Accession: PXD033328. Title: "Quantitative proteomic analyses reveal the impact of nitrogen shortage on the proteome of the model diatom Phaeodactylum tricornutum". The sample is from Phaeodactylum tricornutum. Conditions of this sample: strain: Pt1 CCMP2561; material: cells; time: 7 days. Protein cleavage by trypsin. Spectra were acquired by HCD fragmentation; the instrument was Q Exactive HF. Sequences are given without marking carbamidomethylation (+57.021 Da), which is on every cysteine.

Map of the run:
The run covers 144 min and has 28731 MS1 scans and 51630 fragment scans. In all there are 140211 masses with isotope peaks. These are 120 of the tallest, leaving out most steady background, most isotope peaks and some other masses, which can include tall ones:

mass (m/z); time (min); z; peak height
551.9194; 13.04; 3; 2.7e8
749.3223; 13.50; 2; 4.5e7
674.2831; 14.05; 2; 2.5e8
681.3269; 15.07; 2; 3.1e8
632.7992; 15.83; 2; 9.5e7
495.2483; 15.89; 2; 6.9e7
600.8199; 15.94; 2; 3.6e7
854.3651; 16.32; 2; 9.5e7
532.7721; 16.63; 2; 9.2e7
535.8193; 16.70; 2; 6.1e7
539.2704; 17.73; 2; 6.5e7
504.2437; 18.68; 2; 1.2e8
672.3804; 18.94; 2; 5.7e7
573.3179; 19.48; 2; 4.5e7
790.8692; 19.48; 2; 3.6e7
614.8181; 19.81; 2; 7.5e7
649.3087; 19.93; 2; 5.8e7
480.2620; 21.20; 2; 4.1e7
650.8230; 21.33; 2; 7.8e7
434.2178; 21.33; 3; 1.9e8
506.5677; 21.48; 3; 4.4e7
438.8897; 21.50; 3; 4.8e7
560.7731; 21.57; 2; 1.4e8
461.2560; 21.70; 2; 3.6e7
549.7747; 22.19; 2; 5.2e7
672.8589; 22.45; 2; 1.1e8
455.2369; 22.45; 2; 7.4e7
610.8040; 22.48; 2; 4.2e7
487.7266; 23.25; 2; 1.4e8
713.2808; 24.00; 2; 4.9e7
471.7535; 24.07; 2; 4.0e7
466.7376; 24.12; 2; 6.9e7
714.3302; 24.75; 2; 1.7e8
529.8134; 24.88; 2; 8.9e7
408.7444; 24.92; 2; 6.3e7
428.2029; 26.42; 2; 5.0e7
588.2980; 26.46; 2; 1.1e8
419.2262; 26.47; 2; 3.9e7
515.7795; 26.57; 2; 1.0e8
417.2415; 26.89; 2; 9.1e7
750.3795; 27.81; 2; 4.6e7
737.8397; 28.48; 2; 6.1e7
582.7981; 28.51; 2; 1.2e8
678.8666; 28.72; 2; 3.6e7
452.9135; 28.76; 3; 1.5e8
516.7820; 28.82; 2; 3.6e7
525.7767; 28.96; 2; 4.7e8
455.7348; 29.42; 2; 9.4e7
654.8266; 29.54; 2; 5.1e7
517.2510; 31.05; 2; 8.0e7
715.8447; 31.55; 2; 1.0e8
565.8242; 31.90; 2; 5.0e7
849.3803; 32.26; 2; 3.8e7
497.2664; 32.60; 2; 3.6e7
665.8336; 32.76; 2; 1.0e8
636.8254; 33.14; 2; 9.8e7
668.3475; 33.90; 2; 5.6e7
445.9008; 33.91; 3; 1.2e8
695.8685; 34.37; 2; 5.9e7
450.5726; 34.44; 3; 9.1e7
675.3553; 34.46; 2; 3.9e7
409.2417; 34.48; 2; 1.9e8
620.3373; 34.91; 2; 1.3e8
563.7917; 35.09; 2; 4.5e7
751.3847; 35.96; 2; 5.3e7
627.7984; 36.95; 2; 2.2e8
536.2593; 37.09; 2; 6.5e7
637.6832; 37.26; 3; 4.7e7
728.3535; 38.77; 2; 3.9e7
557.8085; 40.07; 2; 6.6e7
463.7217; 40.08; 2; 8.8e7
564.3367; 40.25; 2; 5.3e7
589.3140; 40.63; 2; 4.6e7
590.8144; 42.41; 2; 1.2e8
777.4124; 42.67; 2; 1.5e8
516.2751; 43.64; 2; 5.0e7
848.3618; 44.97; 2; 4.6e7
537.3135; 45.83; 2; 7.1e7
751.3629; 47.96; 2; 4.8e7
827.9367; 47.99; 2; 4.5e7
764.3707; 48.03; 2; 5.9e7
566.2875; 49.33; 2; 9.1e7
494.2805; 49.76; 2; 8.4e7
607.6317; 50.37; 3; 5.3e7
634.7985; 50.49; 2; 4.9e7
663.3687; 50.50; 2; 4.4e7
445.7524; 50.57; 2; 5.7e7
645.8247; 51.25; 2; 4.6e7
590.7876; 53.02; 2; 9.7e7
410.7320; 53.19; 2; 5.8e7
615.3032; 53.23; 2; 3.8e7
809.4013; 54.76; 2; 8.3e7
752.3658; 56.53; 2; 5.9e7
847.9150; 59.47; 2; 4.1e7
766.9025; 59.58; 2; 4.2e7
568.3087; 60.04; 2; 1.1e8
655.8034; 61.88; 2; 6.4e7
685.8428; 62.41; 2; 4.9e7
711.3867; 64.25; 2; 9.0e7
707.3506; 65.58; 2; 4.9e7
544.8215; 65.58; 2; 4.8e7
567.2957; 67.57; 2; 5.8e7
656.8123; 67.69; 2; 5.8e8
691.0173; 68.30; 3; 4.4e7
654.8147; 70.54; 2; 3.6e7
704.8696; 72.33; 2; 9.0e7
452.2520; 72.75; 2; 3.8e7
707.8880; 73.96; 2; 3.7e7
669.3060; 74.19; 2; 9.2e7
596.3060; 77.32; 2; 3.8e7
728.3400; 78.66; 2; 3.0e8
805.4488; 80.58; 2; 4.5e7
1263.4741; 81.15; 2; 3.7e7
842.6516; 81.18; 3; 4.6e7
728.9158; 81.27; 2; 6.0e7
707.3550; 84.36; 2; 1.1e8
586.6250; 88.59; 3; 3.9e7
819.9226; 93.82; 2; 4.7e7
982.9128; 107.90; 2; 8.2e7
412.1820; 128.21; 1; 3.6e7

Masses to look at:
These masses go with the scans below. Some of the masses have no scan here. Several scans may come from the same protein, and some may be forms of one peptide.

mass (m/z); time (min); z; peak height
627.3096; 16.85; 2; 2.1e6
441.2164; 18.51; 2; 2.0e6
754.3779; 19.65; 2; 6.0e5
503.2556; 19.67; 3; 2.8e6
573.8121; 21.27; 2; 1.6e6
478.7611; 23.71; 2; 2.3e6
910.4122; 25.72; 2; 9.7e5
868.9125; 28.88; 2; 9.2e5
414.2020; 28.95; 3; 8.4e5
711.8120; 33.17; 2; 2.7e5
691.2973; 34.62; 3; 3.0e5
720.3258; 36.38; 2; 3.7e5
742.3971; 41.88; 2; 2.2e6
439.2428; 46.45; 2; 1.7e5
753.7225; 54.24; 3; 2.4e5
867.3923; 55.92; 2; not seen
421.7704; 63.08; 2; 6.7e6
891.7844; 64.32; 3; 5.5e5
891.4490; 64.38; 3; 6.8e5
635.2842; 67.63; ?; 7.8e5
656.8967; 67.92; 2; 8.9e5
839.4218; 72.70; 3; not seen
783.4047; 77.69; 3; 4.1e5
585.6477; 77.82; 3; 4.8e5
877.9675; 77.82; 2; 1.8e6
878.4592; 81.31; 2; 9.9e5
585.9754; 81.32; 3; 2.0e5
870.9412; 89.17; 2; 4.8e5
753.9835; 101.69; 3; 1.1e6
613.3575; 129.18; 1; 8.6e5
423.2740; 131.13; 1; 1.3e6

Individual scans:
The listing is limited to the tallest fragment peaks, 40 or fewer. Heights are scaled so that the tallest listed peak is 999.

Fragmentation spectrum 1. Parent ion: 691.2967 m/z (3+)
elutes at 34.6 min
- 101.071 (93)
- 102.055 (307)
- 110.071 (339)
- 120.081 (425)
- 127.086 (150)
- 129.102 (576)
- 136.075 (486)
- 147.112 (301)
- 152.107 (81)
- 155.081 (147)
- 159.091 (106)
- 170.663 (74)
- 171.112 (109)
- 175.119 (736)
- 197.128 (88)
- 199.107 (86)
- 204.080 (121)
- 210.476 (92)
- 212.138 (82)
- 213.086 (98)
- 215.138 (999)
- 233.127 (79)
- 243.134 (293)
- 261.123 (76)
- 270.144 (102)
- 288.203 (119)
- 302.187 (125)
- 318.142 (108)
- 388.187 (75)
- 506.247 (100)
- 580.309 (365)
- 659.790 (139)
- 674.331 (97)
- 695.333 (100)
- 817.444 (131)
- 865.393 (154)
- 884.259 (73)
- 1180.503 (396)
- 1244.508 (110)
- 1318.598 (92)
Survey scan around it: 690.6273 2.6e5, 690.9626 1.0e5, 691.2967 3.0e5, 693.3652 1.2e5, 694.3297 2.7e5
Assignments: 215.138: a2, 175.119: y1, 136.075: imm. Y, 580.309: y4, 110.071: imm. H, 102.055: imm. E, 243.134: b2, 127.086: int(GP-CO), 155.081: int(GP), 288.203: y2, 1244.508: y10, 318.142: int(GPY), 695.333: y5, 233.127: int(PY-CO), 261.123: int(PY)
Leading candidate: LEGPYEHGEESM[+15.9949]DEYLR with an M+2 precursor, fair
From: Methyltransferase domain-containing protein (PTTT1_LOCUS3996, A0A8J9X2X1), if the peptide is right

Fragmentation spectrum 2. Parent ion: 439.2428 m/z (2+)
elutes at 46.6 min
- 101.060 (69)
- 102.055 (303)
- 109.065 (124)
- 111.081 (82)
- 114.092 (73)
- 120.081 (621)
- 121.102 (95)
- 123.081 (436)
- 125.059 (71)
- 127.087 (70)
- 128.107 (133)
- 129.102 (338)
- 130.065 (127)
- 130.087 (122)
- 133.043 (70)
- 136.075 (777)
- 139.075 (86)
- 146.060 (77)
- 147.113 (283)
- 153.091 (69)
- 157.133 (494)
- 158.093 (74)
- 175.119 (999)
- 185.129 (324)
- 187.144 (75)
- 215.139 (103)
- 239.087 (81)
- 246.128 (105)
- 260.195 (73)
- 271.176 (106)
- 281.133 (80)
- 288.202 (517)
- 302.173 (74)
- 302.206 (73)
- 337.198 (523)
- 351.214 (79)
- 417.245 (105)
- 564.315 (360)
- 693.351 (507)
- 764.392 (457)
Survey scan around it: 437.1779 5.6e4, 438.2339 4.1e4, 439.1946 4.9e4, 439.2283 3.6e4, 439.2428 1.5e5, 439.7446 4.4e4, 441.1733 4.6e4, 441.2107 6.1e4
Assignments: 175.119: y1, 120.081: imm. F, 288.202: y2, 693.351: y5, 157.133: a2, 764.392: y6, 564.315: y4, 185.129: b2, 102.055: imm. E, 271.176: y2-NH3, 417.245: y3, 158.093: y1-NH3
Leading candidate: LAEFELR, firm
From: Biotin carboxylase (ACC2, B7GEB5)

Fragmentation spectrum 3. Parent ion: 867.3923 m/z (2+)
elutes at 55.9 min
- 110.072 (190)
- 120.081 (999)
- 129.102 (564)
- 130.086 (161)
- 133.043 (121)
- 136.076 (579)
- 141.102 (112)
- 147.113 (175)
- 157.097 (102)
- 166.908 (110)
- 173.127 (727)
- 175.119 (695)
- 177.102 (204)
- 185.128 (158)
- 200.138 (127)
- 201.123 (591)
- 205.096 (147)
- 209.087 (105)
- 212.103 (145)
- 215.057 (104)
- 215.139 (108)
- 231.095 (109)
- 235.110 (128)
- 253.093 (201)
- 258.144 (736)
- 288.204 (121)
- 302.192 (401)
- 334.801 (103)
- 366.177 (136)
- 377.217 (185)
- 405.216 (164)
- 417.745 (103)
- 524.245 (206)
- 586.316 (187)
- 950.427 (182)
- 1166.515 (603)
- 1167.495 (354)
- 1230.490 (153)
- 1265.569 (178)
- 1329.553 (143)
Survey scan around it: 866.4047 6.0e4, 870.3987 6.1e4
Assignments: 120.081: imm. F, 258.144: b3, 173.127: a2, 175.119: y1, 201.123: b2, 524.245: y4, 177.102: int(GF-CO), 377.217: a4, 950.427: y8-CH4SO, 1265.569: y11-CH4SO, 405.216: b4, 1230.490: y10, 205.096: int(GF), 1329.553: y11
Leading candidate: SLGFVTDM[+15.9949]NQTSFDR, good
From: Biotin carboxylase (ACC2, B7GEB5)

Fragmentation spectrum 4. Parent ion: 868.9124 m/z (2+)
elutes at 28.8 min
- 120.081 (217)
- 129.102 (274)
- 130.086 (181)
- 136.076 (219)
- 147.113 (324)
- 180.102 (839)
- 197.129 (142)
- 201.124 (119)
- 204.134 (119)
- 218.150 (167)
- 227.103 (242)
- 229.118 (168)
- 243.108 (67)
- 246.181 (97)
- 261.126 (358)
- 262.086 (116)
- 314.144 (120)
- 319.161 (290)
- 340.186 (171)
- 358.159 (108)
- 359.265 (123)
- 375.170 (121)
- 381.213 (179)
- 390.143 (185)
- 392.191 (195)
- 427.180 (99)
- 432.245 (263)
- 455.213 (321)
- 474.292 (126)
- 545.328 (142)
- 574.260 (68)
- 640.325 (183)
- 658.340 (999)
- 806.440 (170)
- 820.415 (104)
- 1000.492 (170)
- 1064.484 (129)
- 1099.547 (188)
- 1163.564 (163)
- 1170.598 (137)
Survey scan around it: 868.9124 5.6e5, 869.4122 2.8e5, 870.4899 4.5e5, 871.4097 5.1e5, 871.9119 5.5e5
Assignments: 261.126: b2, 147.113: y1, 129.102: y1-H2O, 390.143: int(M[+15.9949]NQ), 130.086: y1-NH3, 1000.492: y9-CH4SO, 1163.564: y10, 545.328: y5, 197.129: b2-CH4SO, 1170.598: y11-CH4SO, 1064.484: y9, 474.292: y4, 359.265: y3, 375.170: b3, 314.144: int(NQA), 820.415: y7, 246.181: y2, 574.260: b5
Leading candidate: IM[+15.9949]NQAVEDM[+15.9949]QADLVK, firm
From: Uncharacterized protein (PHATRDRAFT_19661, B7FWP5)

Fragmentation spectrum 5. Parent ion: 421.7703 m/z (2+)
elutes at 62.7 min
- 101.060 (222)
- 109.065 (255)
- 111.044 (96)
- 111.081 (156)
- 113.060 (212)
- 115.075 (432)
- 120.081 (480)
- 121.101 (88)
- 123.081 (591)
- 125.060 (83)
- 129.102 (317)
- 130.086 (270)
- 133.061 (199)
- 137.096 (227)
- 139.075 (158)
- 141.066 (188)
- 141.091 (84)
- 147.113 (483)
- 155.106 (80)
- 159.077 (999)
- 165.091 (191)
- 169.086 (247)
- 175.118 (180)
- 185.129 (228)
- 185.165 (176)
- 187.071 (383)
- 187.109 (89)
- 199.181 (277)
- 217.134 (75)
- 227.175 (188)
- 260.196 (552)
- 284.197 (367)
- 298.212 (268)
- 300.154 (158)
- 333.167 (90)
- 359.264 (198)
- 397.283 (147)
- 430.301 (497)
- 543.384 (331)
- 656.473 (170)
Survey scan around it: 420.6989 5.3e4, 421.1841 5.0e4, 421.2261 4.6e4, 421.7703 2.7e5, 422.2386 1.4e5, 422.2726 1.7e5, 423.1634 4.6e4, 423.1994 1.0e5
Assignments: no ion series assigned
Leading candidate: unidentified

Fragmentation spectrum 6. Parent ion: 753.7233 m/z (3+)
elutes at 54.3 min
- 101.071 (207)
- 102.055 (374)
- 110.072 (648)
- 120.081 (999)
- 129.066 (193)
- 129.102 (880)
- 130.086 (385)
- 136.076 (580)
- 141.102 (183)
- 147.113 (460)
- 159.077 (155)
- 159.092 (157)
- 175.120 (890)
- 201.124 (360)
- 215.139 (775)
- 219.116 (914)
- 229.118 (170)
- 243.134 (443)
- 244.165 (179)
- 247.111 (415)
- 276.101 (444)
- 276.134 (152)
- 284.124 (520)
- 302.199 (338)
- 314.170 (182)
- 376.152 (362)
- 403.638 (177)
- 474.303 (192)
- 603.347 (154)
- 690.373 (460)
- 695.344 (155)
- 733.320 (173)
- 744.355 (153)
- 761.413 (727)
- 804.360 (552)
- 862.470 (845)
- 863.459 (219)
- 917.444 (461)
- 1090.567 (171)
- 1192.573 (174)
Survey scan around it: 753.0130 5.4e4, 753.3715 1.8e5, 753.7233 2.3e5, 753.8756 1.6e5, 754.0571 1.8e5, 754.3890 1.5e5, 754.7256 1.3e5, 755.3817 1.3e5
Assignments: 219.116: a2, 175.120: y1, 862.470: y8, 761.413: y7, 284.124: int(PAD), 690.373: y6, 247.111: b2, 102.055: imm. E, 376.152: b3, 474.303: y4, 1090.567: y10, 603.347: y5
Leading candidate: M[+15.9949]VETIKPADPADLTASETVVR, good
From: Biotin carboxylase (ACC2, B7GEB5)

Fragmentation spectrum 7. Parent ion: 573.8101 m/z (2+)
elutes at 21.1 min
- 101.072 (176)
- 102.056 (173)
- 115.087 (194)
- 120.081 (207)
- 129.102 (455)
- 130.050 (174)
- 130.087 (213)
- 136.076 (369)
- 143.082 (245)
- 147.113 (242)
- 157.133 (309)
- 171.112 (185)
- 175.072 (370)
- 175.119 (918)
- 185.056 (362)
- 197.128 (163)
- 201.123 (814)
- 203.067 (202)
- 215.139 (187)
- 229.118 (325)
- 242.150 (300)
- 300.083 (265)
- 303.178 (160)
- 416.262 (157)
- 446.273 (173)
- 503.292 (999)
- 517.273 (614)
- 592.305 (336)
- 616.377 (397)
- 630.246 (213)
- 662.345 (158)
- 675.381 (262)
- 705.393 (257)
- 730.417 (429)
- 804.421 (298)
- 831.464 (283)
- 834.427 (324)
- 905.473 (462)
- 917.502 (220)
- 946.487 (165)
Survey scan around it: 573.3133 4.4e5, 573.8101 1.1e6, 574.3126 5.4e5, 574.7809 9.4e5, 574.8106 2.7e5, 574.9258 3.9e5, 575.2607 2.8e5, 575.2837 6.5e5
Assignments: 175.119: y1, 905.473: y8, 592.305: y5, 834.427: y7, 242.150: b3, 705.393: y6, 143.082: b2, 115.087: a2, 101.072: imm. Q, 102.056: imm. E
Leading candidate: AAVAELTSQTR, firm
From: Uncharacterized protein (PTTT1_LOCUS32869, A0A8J9TRA0)
Another precursor seems to contribute: DSDTNISLQR (2+), giving 203.067: b2, 303.178: y2, 416.262: y3, 503.292: y4, 616.377: y5, 730.417: y6, 831.464: y7

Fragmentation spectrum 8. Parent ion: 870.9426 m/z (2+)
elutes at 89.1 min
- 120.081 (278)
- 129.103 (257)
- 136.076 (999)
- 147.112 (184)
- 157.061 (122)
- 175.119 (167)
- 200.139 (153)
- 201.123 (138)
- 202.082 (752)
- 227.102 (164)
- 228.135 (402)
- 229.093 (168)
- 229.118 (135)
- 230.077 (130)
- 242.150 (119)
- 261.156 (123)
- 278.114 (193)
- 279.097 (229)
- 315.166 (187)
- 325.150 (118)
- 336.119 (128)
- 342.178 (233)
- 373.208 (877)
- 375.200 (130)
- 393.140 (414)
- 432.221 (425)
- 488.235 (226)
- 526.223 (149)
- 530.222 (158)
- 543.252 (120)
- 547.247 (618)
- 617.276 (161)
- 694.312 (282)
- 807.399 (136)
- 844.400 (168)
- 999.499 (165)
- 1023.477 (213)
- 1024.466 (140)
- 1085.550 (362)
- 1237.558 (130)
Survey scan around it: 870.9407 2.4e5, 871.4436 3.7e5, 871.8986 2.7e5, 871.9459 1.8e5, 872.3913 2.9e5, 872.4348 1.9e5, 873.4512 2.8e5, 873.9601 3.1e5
Assignments: 373.208: y3, 202.082: b2, 1085.550: y9, 129.103: y1-H2O, 342.178: int(NLN), 488.235: y4, 315.166: b3, 147.112: y1, 844.400: y7, 617.276: y5, 526.223: b5-NH3, 543.252: b5
Leading candidate: SNLNNILQNLEDPEK, firm
From: Uncharacterized protein (PHATRDRAFT_19661, B7FWP5)
Another precursor seems to contribute: GGYDLDVSELFDGNNK (2+), giving 261.156: y2, 278.114: b3, 375.200: y3, 393.140: b4, 432.221: y4, 547.247: y5, 694.312: y6, 807.399: y7, 1023.477: y9

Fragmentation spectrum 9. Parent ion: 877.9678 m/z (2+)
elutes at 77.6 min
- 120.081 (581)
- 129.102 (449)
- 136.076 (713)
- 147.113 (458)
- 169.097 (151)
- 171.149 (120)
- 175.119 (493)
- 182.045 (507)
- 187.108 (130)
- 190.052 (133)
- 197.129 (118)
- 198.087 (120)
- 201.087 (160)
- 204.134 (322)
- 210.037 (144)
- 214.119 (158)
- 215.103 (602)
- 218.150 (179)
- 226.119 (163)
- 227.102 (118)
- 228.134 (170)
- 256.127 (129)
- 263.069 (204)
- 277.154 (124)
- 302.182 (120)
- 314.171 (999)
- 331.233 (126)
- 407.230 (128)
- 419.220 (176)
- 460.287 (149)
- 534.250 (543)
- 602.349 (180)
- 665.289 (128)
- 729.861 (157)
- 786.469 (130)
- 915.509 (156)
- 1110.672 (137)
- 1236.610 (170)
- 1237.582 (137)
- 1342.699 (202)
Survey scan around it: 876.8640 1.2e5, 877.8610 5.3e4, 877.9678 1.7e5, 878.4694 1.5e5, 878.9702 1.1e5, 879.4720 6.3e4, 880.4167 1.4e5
Assignments: 314.171: b3, 215.103: b2, 147.113: y1, 129.102: y1-H2O, 1342.699: y14, 602.349: y6, 218.150: y2, 915.509: y9, 187.108: a2, 786.469: y8, 331.233: y3
Leading candidate: VDVVNGANAEAIEAAIAK, firm
From: Thioredoxin domain-containing protein (PTTT1_LOCUS14042, A0A8J9X0Y8)

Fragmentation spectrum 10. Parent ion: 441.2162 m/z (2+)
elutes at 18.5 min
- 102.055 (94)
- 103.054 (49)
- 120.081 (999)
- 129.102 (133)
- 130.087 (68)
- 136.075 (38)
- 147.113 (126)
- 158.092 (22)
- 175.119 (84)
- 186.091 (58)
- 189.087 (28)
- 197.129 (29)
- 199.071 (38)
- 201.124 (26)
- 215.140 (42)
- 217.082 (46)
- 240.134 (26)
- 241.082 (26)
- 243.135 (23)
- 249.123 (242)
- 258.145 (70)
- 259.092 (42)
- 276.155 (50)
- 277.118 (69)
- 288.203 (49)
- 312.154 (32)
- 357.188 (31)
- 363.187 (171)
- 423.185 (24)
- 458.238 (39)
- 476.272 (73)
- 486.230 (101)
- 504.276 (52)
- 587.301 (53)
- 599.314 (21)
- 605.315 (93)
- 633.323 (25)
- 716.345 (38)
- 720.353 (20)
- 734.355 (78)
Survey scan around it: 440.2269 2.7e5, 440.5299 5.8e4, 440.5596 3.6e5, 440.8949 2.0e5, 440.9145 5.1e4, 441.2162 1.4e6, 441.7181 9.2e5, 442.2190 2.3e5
Assignments: 120.081: imm. F, 249.123: a2, 363.187: y3, 129.102: y1-H2O, 147.113: y1, 102.055: imm. E, 605.315: y5, 734.355: y6, 476.272: y4, 258.145: y2-H2O, 277.118: b2, 130.087: y1-NH3, 587.301: y5-H2O, 276.155: y2, 217.082: int(SE), 215.140: int(EL-CO), 259.092: int(EE), 716.345: y6-H2O, 199.071: int(SE-H2O), 189.087: int(SE-CO), 241.082: int(EE-H2O), 201.124: int(LS), 243.135: int(EL)
Leading candidate: FEELSEK, firm
From: Thioredoxin domain-containing protein (PTTT1_LOCUS14042, A0A8J9X0Y8)

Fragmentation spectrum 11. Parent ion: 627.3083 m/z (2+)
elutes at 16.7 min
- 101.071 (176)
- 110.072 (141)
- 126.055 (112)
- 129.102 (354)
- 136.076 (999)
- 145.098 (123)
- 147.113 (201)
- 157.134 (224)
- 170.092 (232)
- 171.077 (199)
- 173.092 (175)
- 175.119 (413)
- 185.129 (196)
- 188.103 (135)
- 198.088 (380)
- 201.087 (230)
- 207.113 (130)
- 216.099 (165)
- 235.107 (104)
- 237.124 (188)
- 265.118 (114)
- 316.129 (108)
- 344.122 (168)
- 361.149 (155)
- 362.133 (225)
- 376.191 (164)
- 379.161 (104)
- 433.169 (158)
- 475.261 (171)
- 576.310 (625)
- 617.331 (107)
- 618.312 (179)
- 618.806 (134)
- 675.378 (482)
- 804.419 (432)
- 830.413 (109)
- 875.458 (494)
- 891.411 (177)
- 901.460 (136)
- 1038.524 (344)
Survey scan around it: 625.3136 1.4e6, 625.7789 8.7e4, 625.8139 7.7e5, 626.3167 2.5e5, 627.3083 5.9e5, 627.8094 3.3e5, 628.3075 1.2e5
Assignments: 136.076: imm. Y, 576.310: y5, 875.458: y8, 675.378: y6, 804.419: y7, 175.119: y1, 198.088: b2-H2O, 1038.524: y9, 201.087: int(AE), 362.133: b3-NH3, 101.071: a1, 173.092: int(TA), 475.261: y4, 216.099: b2, 433.169: b4-NH3, 361.149: b3-H2O, 188.103: a2, 207.113: int(YA-CO), 145.098: int(TA-CO), 235.107: int(YA), 379.161: b3
Leading candidate: QSYAEVTATQR, firm
From: Uncharacterized protein (PHATRDRAFT_19661, B7FWP5)

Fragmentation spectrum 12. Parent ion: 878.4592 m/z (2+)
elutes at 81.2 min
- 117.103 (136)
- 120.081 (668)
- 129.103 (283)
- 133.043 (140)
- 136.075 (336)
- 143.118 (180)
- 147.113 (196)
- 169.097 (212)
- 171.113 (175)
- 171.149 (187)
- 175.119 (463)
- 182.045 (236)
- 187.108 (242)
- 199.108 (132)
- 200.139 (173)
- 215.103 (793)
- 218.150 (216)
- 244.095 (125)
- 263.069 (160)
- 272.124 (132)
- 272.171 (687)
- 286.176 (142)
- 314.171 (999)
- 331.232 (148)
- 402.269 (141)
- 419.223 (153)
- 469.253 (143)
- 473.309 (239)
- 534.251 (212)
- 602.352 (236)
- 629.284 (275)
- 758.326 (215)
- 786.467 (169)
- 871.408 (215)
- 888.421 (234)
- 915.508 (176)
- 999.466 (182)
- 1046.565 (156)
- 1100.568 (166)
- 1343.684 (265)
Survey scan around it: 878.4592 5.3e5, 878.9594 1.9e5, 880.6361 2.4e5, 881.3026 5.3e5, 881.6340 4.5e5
Relative to scan 9, this peptide measures about 0.98 Da heavier. Recurring here: that scan's b2, b3, y1, y2, y3, y6, y8 and y9. Shifted by that mass: scan 9's y14 to 1343.684.
Assignments: 314.171: b3, 215.103: b2, 129.103: y1-H2O, 1343.684: y14, 187.108: a2, 473.309: y5, 602.352: y6, 218.150: y2, 147.113: y1, 915.508: y9, 200.139: y2-H2O, 786.467: y8, 331.232: y3, 286.176: a3, 402.269: y4, 272.124: int(VN[+0.9840]G), 244.095: int(N[+0.9840]GA)
Leading candidate: VDVVN[+0.9840]GANAEAIEAAIAK, good; VDVVNGAN[+0.9840]AEAIEAAIAK, speculative
From: Thioredoxin domain-containing protein (PTTT1_LOCUS14042, A0A8J9X0Y8)

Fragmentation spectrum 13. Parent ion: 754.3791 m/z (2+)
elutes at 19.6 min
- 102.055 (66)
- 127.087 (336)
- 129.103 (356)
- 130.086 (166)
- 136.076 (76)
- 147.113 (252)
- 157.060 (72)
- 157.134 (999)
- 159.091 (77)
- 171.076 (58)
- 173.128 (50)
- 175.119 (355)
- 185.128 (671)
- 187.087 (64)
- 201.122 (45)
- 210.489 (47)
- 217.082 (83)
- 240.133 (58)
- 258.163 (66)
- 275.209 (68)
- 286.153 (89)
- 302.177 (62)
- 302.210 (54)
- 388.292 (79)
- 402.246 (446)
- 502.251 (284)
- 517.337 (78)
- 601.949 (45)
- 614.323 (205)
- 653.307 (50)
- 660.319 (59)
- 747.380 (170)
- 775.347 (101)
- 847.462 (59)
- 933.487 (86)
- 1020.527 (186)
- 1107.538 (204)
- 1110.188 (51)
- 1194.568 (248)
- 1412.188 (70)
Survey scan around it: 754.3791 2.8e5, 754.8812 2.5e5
Assignments: 157.134: a2, 185.128: b2, 129.103: y1-H2O, 502.251: y9-NH3 2+, 147.113: y1, 1194.568: y11, 1107.538: y10, 1020.527: y9, 747.380: y6, 130.086: y1-NH3, 933.487: y8, 217.082: int(ES), 388.292: y3, 517.337: y4, 275.209: y2, 102.055: imm. E, 653.307: y12-H2O 2+
Leading candidate: ALESSSSVDDELKK, firm
From: Uncharacterized protein (PHATRDRAFT_19661, B7FWP5)

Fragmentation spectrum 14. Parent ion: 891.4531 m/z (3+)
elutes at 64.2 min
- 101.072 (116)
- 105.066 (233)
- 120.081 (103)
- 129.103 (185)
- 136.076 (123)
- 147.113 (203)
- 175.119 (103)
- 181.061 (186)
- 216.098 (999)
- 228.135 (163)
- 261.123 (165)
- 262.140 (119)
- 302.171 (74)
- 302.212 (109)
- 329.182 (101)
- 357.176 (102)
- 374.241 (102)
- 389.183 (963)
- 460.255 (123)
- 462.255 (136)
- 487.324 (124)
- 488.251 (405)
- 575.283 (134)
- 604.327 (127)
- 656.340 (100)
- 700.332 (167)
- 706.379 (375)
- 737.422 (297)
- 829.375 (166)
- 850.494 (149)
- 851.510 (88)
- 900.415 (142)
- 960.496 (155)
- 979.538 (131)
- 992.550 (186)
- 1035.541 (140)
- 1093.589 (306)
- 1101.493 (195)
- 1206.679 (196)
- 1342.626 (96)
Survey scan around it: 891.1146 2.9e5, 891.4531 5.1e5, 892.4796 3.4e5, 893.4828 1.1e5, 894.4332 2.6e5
Assignments: 147.113: y1, 1101.493: b10, 129.103: y1-H2O, 700.332: b6, 829.375: b7, 960.496: y9, 900.415: b8, 462.255: y4, 604.327: y6, 262.140: y2, 101.072: imm. Q, 656.340: y12-H2O 2+, 1342.626: b12
Leading candidate: RQQTADEASNLQQQIDLQAASIDK with an M+1 precursor, good
From: Uncharacterized protein (PHATRDRAFT_19661, B7FWP5)

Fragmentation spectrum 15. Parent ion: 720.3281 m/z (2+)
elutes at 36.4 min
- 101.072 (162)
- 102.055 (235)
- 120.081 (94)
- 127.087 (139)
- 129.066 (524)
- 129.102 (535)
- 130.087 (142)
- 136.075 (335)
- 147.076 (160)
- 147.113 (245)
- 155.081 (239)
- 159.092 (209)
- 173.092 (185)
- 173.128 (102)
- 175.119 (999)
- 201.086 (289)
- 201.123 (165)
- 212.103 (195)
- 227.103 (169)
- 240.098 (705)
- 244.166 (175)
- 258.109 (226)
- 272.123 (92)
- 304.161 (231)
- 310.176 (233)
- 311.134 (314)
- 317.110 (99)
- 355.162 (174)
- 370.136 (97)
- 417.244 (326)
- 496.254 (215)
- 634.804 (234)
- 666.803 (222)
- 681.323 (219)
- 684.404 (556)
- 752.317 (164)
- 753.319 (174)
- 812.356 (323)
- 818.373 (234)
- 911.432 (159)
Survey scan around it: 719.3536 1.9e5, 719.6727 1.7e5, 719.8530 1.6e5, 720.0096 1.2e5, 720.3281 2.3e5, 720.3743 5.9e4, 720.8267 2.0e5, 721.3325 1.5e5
Assignments: 240.098: b2-H2O, 129.102: y1-H2O, 136.075: imm. Y, 812.356: y6, 311.134: b3-H2O, 147.113: y1, 102.055: a1, 310.176: y2, 258.109: b2, 496.254: y3, 159.092: imm. W, 101.072: imm. Q, 911.432: y7, 130.087: y1-NH3, 317.110: int(SND), 272.123: int(AEA)
Leading candidate: EQAEAVSNDWYK, firm
From: Uncharacterized protein (PHATRDRAFT_19661, B7FWP5)

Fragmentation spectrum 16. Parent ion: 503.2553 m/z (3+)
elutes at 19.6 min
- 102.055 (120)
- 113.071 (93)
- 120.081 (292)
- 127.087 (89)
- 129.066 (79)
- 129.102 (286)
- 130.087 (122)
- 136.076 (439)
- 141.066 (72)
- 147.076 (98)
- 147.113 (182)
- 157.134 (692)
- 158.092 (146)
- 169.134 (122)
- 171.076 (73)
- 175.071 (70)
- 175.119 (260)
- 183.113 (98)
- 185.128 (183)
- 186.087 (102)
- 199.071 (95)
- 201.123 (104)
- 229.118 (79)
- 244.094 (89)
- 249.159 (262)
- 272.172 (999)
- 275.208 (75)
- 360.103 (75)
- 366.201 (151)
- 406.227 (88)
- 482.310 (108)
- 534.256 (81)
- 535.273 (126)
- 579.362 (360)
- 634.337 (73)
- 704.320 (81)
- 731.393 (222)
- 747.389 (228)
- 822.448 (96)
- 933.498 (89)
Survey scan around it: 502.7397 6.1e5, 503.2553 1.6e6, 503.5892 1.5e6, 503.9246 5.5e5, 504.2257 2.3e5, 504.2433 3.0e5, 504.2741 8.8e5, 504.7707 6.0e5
The same neutral mass as scan 13, at another charge and at about the same time. Shared peaks include that scan's b2, y1, y2 and y6.
Assignments: 157.134: a2, 129.102: y1-H2O, 747.389: y6, 185.128: b2, 147.113: y1, 130.087: y1-NH3, 102.055: imm. E, 275.208: y2, 360.103: int(DDE)
Leading candidate: ALESSSSVDDELKK, good
From: Uncharacterized protein (PHATRDRAFT_19661, B7FWP5)

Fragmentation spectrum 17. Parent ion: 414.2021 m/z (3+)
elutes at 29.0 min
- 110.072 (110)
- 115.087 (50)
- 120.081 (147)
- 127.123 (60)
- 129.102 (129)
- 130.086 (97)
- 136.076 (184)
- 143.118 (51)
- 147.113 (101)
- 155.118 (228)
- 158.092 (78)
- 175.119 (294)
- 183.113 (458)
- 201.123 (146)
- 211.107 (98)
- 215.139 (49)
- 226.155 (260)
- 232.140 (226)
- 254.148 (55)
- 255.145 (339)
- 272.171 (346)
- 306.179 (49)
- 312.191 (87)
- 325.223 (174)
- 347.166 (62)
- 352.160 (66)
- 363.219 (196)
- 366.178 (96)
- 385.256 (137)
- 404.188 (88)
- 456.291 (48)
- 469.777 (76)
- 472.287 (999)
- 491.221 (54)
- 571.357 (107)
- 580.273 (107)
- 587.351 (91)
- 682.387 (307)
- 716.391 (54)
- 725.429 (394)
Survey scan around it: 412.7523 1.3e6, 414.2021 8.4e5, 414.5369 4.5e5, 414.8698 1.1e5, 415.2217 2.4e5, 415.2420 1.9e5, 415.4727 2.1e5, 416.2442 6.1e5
Assignments: 175.119: y1, 232.140: y2, 201.123: a2, 110.072: imm. H, 580.273: b5, 211.107: b2-H2O, 366.178: b3, 404.188: y4, 158.092: y1-NH3, 352.160: int(HVD), 347.166: y3, 491.221: y5
Leading candidate: DIHVDLGSGDGR, firm
From: Methyltransferase domain-containing protein (PTTT1_LOCUS3996, A0A8J9X2X1)

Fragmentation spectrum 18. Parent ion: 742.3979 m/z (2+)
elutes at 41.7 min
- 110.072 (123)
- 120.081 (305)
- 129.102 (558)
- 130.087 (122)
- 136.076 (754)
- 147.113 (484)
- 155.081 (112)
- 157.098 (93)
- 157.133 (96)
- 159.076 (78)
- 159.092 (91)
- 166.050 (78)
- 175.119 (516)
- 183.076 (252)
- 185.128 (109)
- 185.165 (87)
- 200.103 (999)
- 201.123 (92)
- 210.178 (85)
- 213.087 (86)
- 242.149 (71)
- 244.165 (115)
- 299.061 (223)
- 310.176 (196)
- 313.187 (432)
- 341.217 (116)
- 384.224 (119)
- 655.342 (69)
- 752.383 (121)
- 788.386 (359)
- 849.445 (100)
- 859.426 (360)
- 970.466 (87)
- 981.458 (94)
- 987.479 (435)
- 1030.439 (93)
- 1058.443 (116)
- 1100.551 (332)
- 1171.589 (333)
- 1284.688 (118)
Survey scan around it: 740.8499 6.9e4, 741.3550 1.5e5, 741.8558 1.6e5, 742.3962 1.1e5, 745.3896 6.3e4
Assignments: 200.103: b2, 175.119: y1, 987.479: y9, 313.187: b3, 859.426: y8, 788.386: y7, 1171.589: y11, 183.076: b2-NH3, 384.224: b4, 1284.688: y12, 185.128: int(LA), 849.445: b9-H2O, 157.133: int(LA-CO), 970.466: y9-NH3, 242.149: int(QL)
Leading candidate: AQLALQAGNEELAR, firm
From: Uncharacterized protein (PHATRDRAFT_19661, B7FWP5)

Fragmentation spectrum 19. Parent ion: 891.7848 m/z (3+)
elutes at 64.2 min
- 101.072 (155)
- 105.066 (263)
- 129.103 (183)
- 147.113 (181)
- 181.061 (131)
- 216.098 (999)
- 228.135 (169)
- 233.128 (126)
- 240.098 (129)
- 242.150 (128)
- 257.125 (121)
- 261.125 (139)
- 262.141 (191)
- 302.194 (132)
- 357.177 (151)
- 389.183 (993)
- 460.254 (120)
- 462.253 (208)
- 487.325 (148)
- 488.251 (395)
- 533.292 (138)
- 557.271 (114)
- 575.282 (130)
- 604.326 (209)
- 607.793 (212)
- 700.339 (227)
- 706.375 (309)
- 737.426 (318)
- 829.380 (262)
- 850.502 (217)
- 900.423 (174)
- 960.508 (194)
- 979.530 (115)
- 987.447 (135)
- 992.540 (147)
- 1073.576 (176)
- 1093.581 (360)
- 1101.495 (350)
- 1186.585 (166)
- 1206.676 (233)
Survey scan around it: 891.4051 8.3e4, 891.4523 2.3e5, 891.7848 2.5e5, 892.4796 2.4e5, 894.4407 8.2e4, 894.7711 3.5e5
Assignments: 1101.495: b10, 829.380: b7, 700.339: b6, 607.793: b11 2+, 604.326: y6, 462.253: y4, 960.508: y9, 262.141: y2, 129.103: y1-H2O, 147.113: y1, 1073.576: y10, 900.423: b8, 101.072: imm. Q, 357.177: int(QID), 533.292: y5, 987.447: b9
Leading candidate: RQQTADEASNLQQQIDLQAASIDK with an M+2 precursor, firm
From: Uncharacterized protein (PHATRDRAFT_19661, B7FWP5)

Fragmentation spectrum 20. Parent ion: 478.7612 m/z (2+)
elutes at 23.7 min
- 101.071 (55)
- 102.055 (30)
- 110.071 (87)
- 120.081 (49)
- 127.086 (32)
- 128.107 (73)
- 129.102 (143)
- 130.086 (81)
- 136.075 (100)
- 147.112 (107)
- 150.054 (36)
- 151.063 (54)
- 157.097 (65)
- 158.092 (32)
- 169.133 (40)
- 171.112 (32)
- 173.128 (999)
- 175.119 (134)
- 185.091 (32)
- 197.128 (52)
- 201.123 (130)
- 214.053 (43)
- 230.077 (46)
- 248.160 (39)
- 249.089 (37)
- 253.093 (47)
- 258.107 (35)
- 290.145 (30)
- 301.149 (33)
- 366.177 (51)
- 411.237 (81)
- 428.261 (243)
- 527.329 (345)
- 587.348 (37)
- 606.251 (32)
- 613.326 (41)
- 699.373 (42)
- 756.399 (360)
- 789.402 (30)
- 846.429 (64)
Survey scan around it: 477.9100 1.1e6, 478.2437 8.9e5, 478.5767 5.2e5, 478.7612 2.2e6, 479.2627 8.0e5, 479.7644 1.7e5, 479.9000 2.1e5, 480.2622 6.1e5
Assignments: 173.128: a2, 756.399: y8, 527.329: y5, 428.261: y4, 129.102: int(VG-CO), 175.119: y1, 201.123: b2, 411.237: y4-NH3, 157.097: int(VG), 197.128: int(VP), 230.077: int(GGD), 699.373: y7, 169.133: int(VP-CO), 158.092: y1-NH3, 171.112: int(LG)
Leading candidate: SLGGDVPVGR, firm
From: FAS1 domain-containing protein (PHATRDRAFT_49876, B7GC61)

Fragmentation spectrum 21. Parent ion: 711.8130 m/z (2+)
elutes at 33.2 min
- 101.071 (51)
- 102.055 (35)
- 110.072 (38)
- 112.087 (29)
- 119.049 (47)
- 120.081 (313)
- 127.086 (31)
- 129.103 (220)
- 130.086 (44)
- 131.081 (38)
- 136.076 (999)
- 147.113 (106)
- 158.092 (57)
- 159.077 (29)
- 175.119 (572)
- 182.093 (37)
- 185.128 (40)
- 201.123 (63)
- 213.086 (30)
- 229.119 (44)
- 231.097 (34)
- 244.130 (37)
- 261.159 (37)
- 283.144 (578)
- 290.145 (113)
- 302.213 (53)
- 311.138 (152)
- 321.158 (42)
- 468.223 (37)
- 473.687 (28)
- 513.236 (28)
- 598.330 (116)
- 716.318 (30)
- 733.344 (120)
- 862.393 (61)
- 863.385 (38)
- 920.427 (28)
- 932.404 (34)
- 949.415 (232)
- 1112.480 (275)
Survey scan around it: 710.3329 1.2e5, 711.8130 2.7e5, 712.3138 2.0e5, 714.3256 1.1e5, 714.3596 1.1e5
Assignments: 136.076: imm. Y, 283.144: a2, 175.119: y1, 120.081: imm. F, 1112.480: y9, 949.415: y8, 311.138: b2, 733.344: y6, 290.145: y2, 201.123: int(TV), 862.393: y7, 158.092: y1-NH3, 229.119: int(VE), 102.055: imm. E, 932.404: y8-NH3, 716.318: y6-NH3, 112.087: imm. R-NH3
Leading candidate: YFYSENTVEDR, firm
From: Uncharacterized protein (PTTT1_LOCUS32869, A0A8J9TRA0)

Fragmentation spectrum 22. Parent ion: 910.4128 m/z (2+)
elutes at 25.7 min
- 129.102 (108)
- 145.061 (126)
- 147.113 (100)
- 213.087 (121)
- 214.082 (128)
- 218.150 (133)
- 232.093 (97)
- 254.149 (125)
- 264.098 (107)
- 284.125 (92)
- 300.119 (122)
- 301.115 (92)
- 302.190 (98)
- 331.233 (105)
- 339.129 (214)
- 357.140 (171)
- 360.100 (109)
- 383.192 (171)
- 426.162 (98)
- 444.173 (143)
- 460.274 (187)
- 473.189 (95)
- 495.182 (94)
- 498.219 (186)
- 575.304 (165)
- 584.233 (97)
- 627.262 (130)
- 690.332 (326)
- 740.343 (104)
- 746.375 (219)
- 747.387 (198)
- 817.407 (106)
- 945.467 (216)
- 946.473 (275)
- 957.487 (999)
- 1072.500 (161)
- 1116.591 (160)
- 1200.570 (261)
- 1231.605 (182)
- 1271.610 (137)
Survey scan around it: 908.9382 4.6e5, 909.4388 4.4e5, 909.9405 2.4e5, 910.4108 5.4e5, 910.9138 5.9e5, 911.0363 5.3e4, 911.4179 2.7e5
Assignments: 957.487: y9, 690.332: y6, 1200.570: y12, 460.274: y4, 498.219: int(PAVDD), 383.192: int(DPAV), 357.140: b4-H2O, 575.304: y5, 1072.500: y10, 444.173: b5-H2O, 1271.610: y13, 218.150: y2, 627.262: int(PAVDDE), 214.082: int(SGS-H2O), 145.061: int(SG), 300.119: b3-H2O, 213.087: b2-H2O, 360.100: int(DDE), 129.102: y1-H2O, 331.233: y3, 147.113: y1, 232.093: int(SGS), 473.189: int(DDEL), 284.125: int(ADP)
Leading candidate: ETSGSSAGADPAVDDELAK, firm
From: Uncharacterized protein (PHATRDRAFT_19661, B7FWP5)

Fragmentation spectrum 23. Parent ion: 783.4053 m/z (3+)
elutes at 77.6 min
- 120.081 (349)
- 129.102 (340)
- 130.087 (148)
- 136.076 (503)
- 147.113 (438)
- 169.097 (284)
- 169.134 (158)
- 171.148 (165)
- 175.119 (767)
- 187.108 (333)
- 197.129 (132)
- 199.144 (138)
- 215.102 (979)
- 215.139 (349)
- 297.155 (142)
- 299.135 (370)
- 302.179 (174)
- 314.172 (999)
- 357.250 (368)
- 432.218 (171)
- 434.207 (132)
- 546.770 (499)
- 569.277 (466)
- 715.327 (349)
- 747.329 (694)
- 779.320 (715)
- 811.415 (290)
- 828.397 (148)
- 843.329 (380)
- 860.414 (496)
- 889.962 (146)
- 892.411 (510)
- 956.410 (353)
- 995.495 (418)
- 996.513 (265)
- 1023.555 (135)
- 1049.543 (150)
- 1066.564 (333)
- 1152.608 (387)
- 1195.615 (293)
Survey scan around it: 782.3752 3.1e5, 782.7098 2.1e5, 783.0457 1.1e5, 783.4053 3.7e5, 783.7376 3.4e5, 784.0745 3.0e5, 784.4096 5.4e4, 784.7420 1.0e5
Assignments: 314.172: b3, 215.102: b2, 175.119: y1, 569.277: y5, 187.108: a2, 1066.564: y10, 1195.615: y11, 811.415: y7, 432.218: y4, 1049.543: y10-NH3
Leading candidate: VDVVNGANAEAIEAAIAK[+43.0058]HGAER, tentative
From: Thioredoxin domain-containing protein (PTTT1_LOCUS14042, A0A8J9X0Y8), if the peptide is right

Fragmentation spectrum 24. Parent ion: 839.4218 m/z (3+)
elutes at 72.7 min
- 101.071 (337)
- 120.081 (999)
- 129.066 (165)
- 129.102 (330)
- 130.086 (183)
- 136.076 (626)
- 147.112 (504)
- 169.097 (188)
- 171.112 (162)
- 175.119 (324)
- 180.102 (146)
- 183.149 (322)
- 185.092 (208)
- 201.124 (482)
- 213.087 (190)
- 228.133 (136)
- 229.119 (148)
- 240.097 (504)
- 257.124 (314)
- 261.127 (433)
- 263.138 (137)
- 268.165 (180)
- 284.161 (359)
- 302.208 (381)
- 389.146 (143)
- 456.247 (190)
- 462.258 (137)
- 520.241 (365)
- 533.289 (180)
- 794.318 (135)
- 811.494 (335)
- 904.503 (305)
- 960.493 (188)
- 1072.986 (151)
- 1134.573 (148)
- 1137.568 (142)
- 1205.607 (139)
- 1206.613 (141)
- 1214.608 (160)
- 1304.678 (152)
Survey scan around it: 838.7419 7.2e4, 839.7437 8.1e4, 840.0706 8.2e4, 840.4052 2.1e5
Assignments: 147.112: y1, 240.097: b2-NH3, 101.071: a1, 129.102: y1-H2O, 257.124: b2, 960.493: y9, 130.086: y1-NH3, 533.289: y5, 462.258: y4
Leading candidate: QQTADEASNLQQQIDLQAASIDK with an M+1 precursor, tentative
From: Uncharacterized protein (PHATRDRAFT_19661, B7FWP5), if the peptide is right

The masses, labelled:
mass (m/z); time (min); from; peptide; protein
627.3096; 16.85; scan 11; QSYAEVTATQR; Uncharacterized protein (B7FWP5)
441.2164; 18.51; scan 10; FEELSEK; Thioredoxin domain-containing protein (A0A8J9X0Y8)
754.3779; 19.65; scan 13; ALESSSSVDDELKK; Uncharacterized protein (B7FWP5)
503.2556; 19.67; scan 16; ALESSSSVDDELKK; Uncharacterized protein (B7FWP5)
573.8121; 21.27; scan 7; AAVAELTSQTR; Uncharacterized protein (A0A8J9TRA0)
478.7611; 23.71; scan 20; SLGGDVPVGR; FAS1 domain-containing protein (B7GC61)
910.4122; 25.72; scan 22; ETSGSSAGADPAVDDELAK; Uncharacterized protein (B7FWP5)
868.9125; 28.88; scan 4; IM[+15.9949]NQAVEDM[+15.9949]QADLVK; Uncharacterized protein (B7FWP5)
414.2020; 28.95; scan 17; DIHVDLGSGDGR; Methyltransferase domain-containing protein (A0A8J9X2X1)
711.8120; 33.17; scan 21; YFYSENTVEDR; Uncharacterized protein (A0A8J9TRA0)
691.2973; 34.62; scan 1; LEGPYEHGEESM[+15.9949]DEYLR with an M+2 precursor (uncertain); Methyltransferase domain-containing protein (A0A8J9X2X1), if the peptide is right
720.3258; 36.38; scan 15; EQAEAVSNDWYK; Uncharacterized protein (B7FWP5)
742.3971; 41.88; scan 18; AQLALQAGNEELAR; Uncharacterized protein (B7FWP5)
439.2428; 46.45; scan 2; LAEFELR; ACC2
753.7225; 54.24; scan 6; M[+15.9949]VETIKPADPADLTASETVVR; ACC2
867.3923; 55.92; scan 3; SLGFVTDM[+15.9949]NQTSFDR; ACC2
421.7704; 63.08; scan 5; unknown; -
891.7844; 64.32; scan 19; RQQTADEASNLQQQIDLQAASIDK with an M+2 precursor; Uncharacterized protein (B7FWP5)
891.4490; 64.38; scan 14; RQQTADEASNLQQQIDLQAASIDK with an M+1 precursor; Uncharacterized protein (B7FWP5)
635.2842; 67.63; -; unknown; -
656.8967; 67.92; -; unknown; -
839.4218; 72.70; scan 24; QQTADEASNLQQQIDLQAASIDK with an M+1 precursor (uncertain); Uncharacterized protein (B7FWP5), if the peptide is right
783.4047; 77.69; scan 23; VDVVNGANAEAIEAAIAK[+43.0058]HGAER (only a guess); Thioredoxin domain-containing protein (A0A8J9X0Y8), if the peptide is right
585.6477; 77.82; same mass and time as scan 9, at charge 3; VDVVNGANAEAIEAAIAK; Thioredoxin domain-containing protein (A0A8J9X0Y8)
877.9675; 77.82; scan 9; VDVVNGANAEAIEAAIAK; Thioredoxin domain-containing protein (A0A8J9X0Y8)
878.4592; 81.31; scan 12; VDVVN[+0.9840]GANAEAIEAAIAK (site uncertain); Thioredoxin domain-containing protein (A0A8J9X0Y8)
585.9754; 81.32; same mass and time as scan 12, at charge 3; VDVVN[+0.9840]GANAEAIEAAIAK (site uncertain); Thioredoxin domain-containing protein (A0A8J9X0Y8)
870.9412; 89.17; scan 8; SNLNNILQNLEDPEK; Uncharacterized protein (B7FWP5)
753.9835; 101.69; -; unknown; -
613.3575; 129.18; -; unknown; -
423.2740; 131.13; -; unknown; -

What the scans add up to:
- Scans 2, 3 and 6: 3 peptides of Biotin carboxylase (ACC2, B7GEB5). These scans cover residues 1363-1377, 1925-1945 and 2156-2162 of its 2282 residues.
- Scans 4, 8, 11, 13, 14, 15, 16, 18, 19 and 22: 8 peptides of Uncharacterized protein (PHATRDRAFT_19661, B7FWP5). These scans cover residues 68-97, 100-110, 117-128, 130-143, 149-172, 265-278 and 294-312 of its 319 residues. Scan 24 may belong here too.
- Scans 7 and 21: 2 peptides of Uncharacterized protein (PTTT1_LOCUS32869, A0A8J9TRA0). These scans cover residues 168-178 and 353-363 of its 514 residues.
- Scans 9, 10 and 12: 2 peptides of Thioredoxin domain-containing protein (PTTT1_LOCUS14042, A0A8J9X0Y8). These scans cover residues 106-112 and 153-170 of its 175 residues. Scan 23 may belong here too.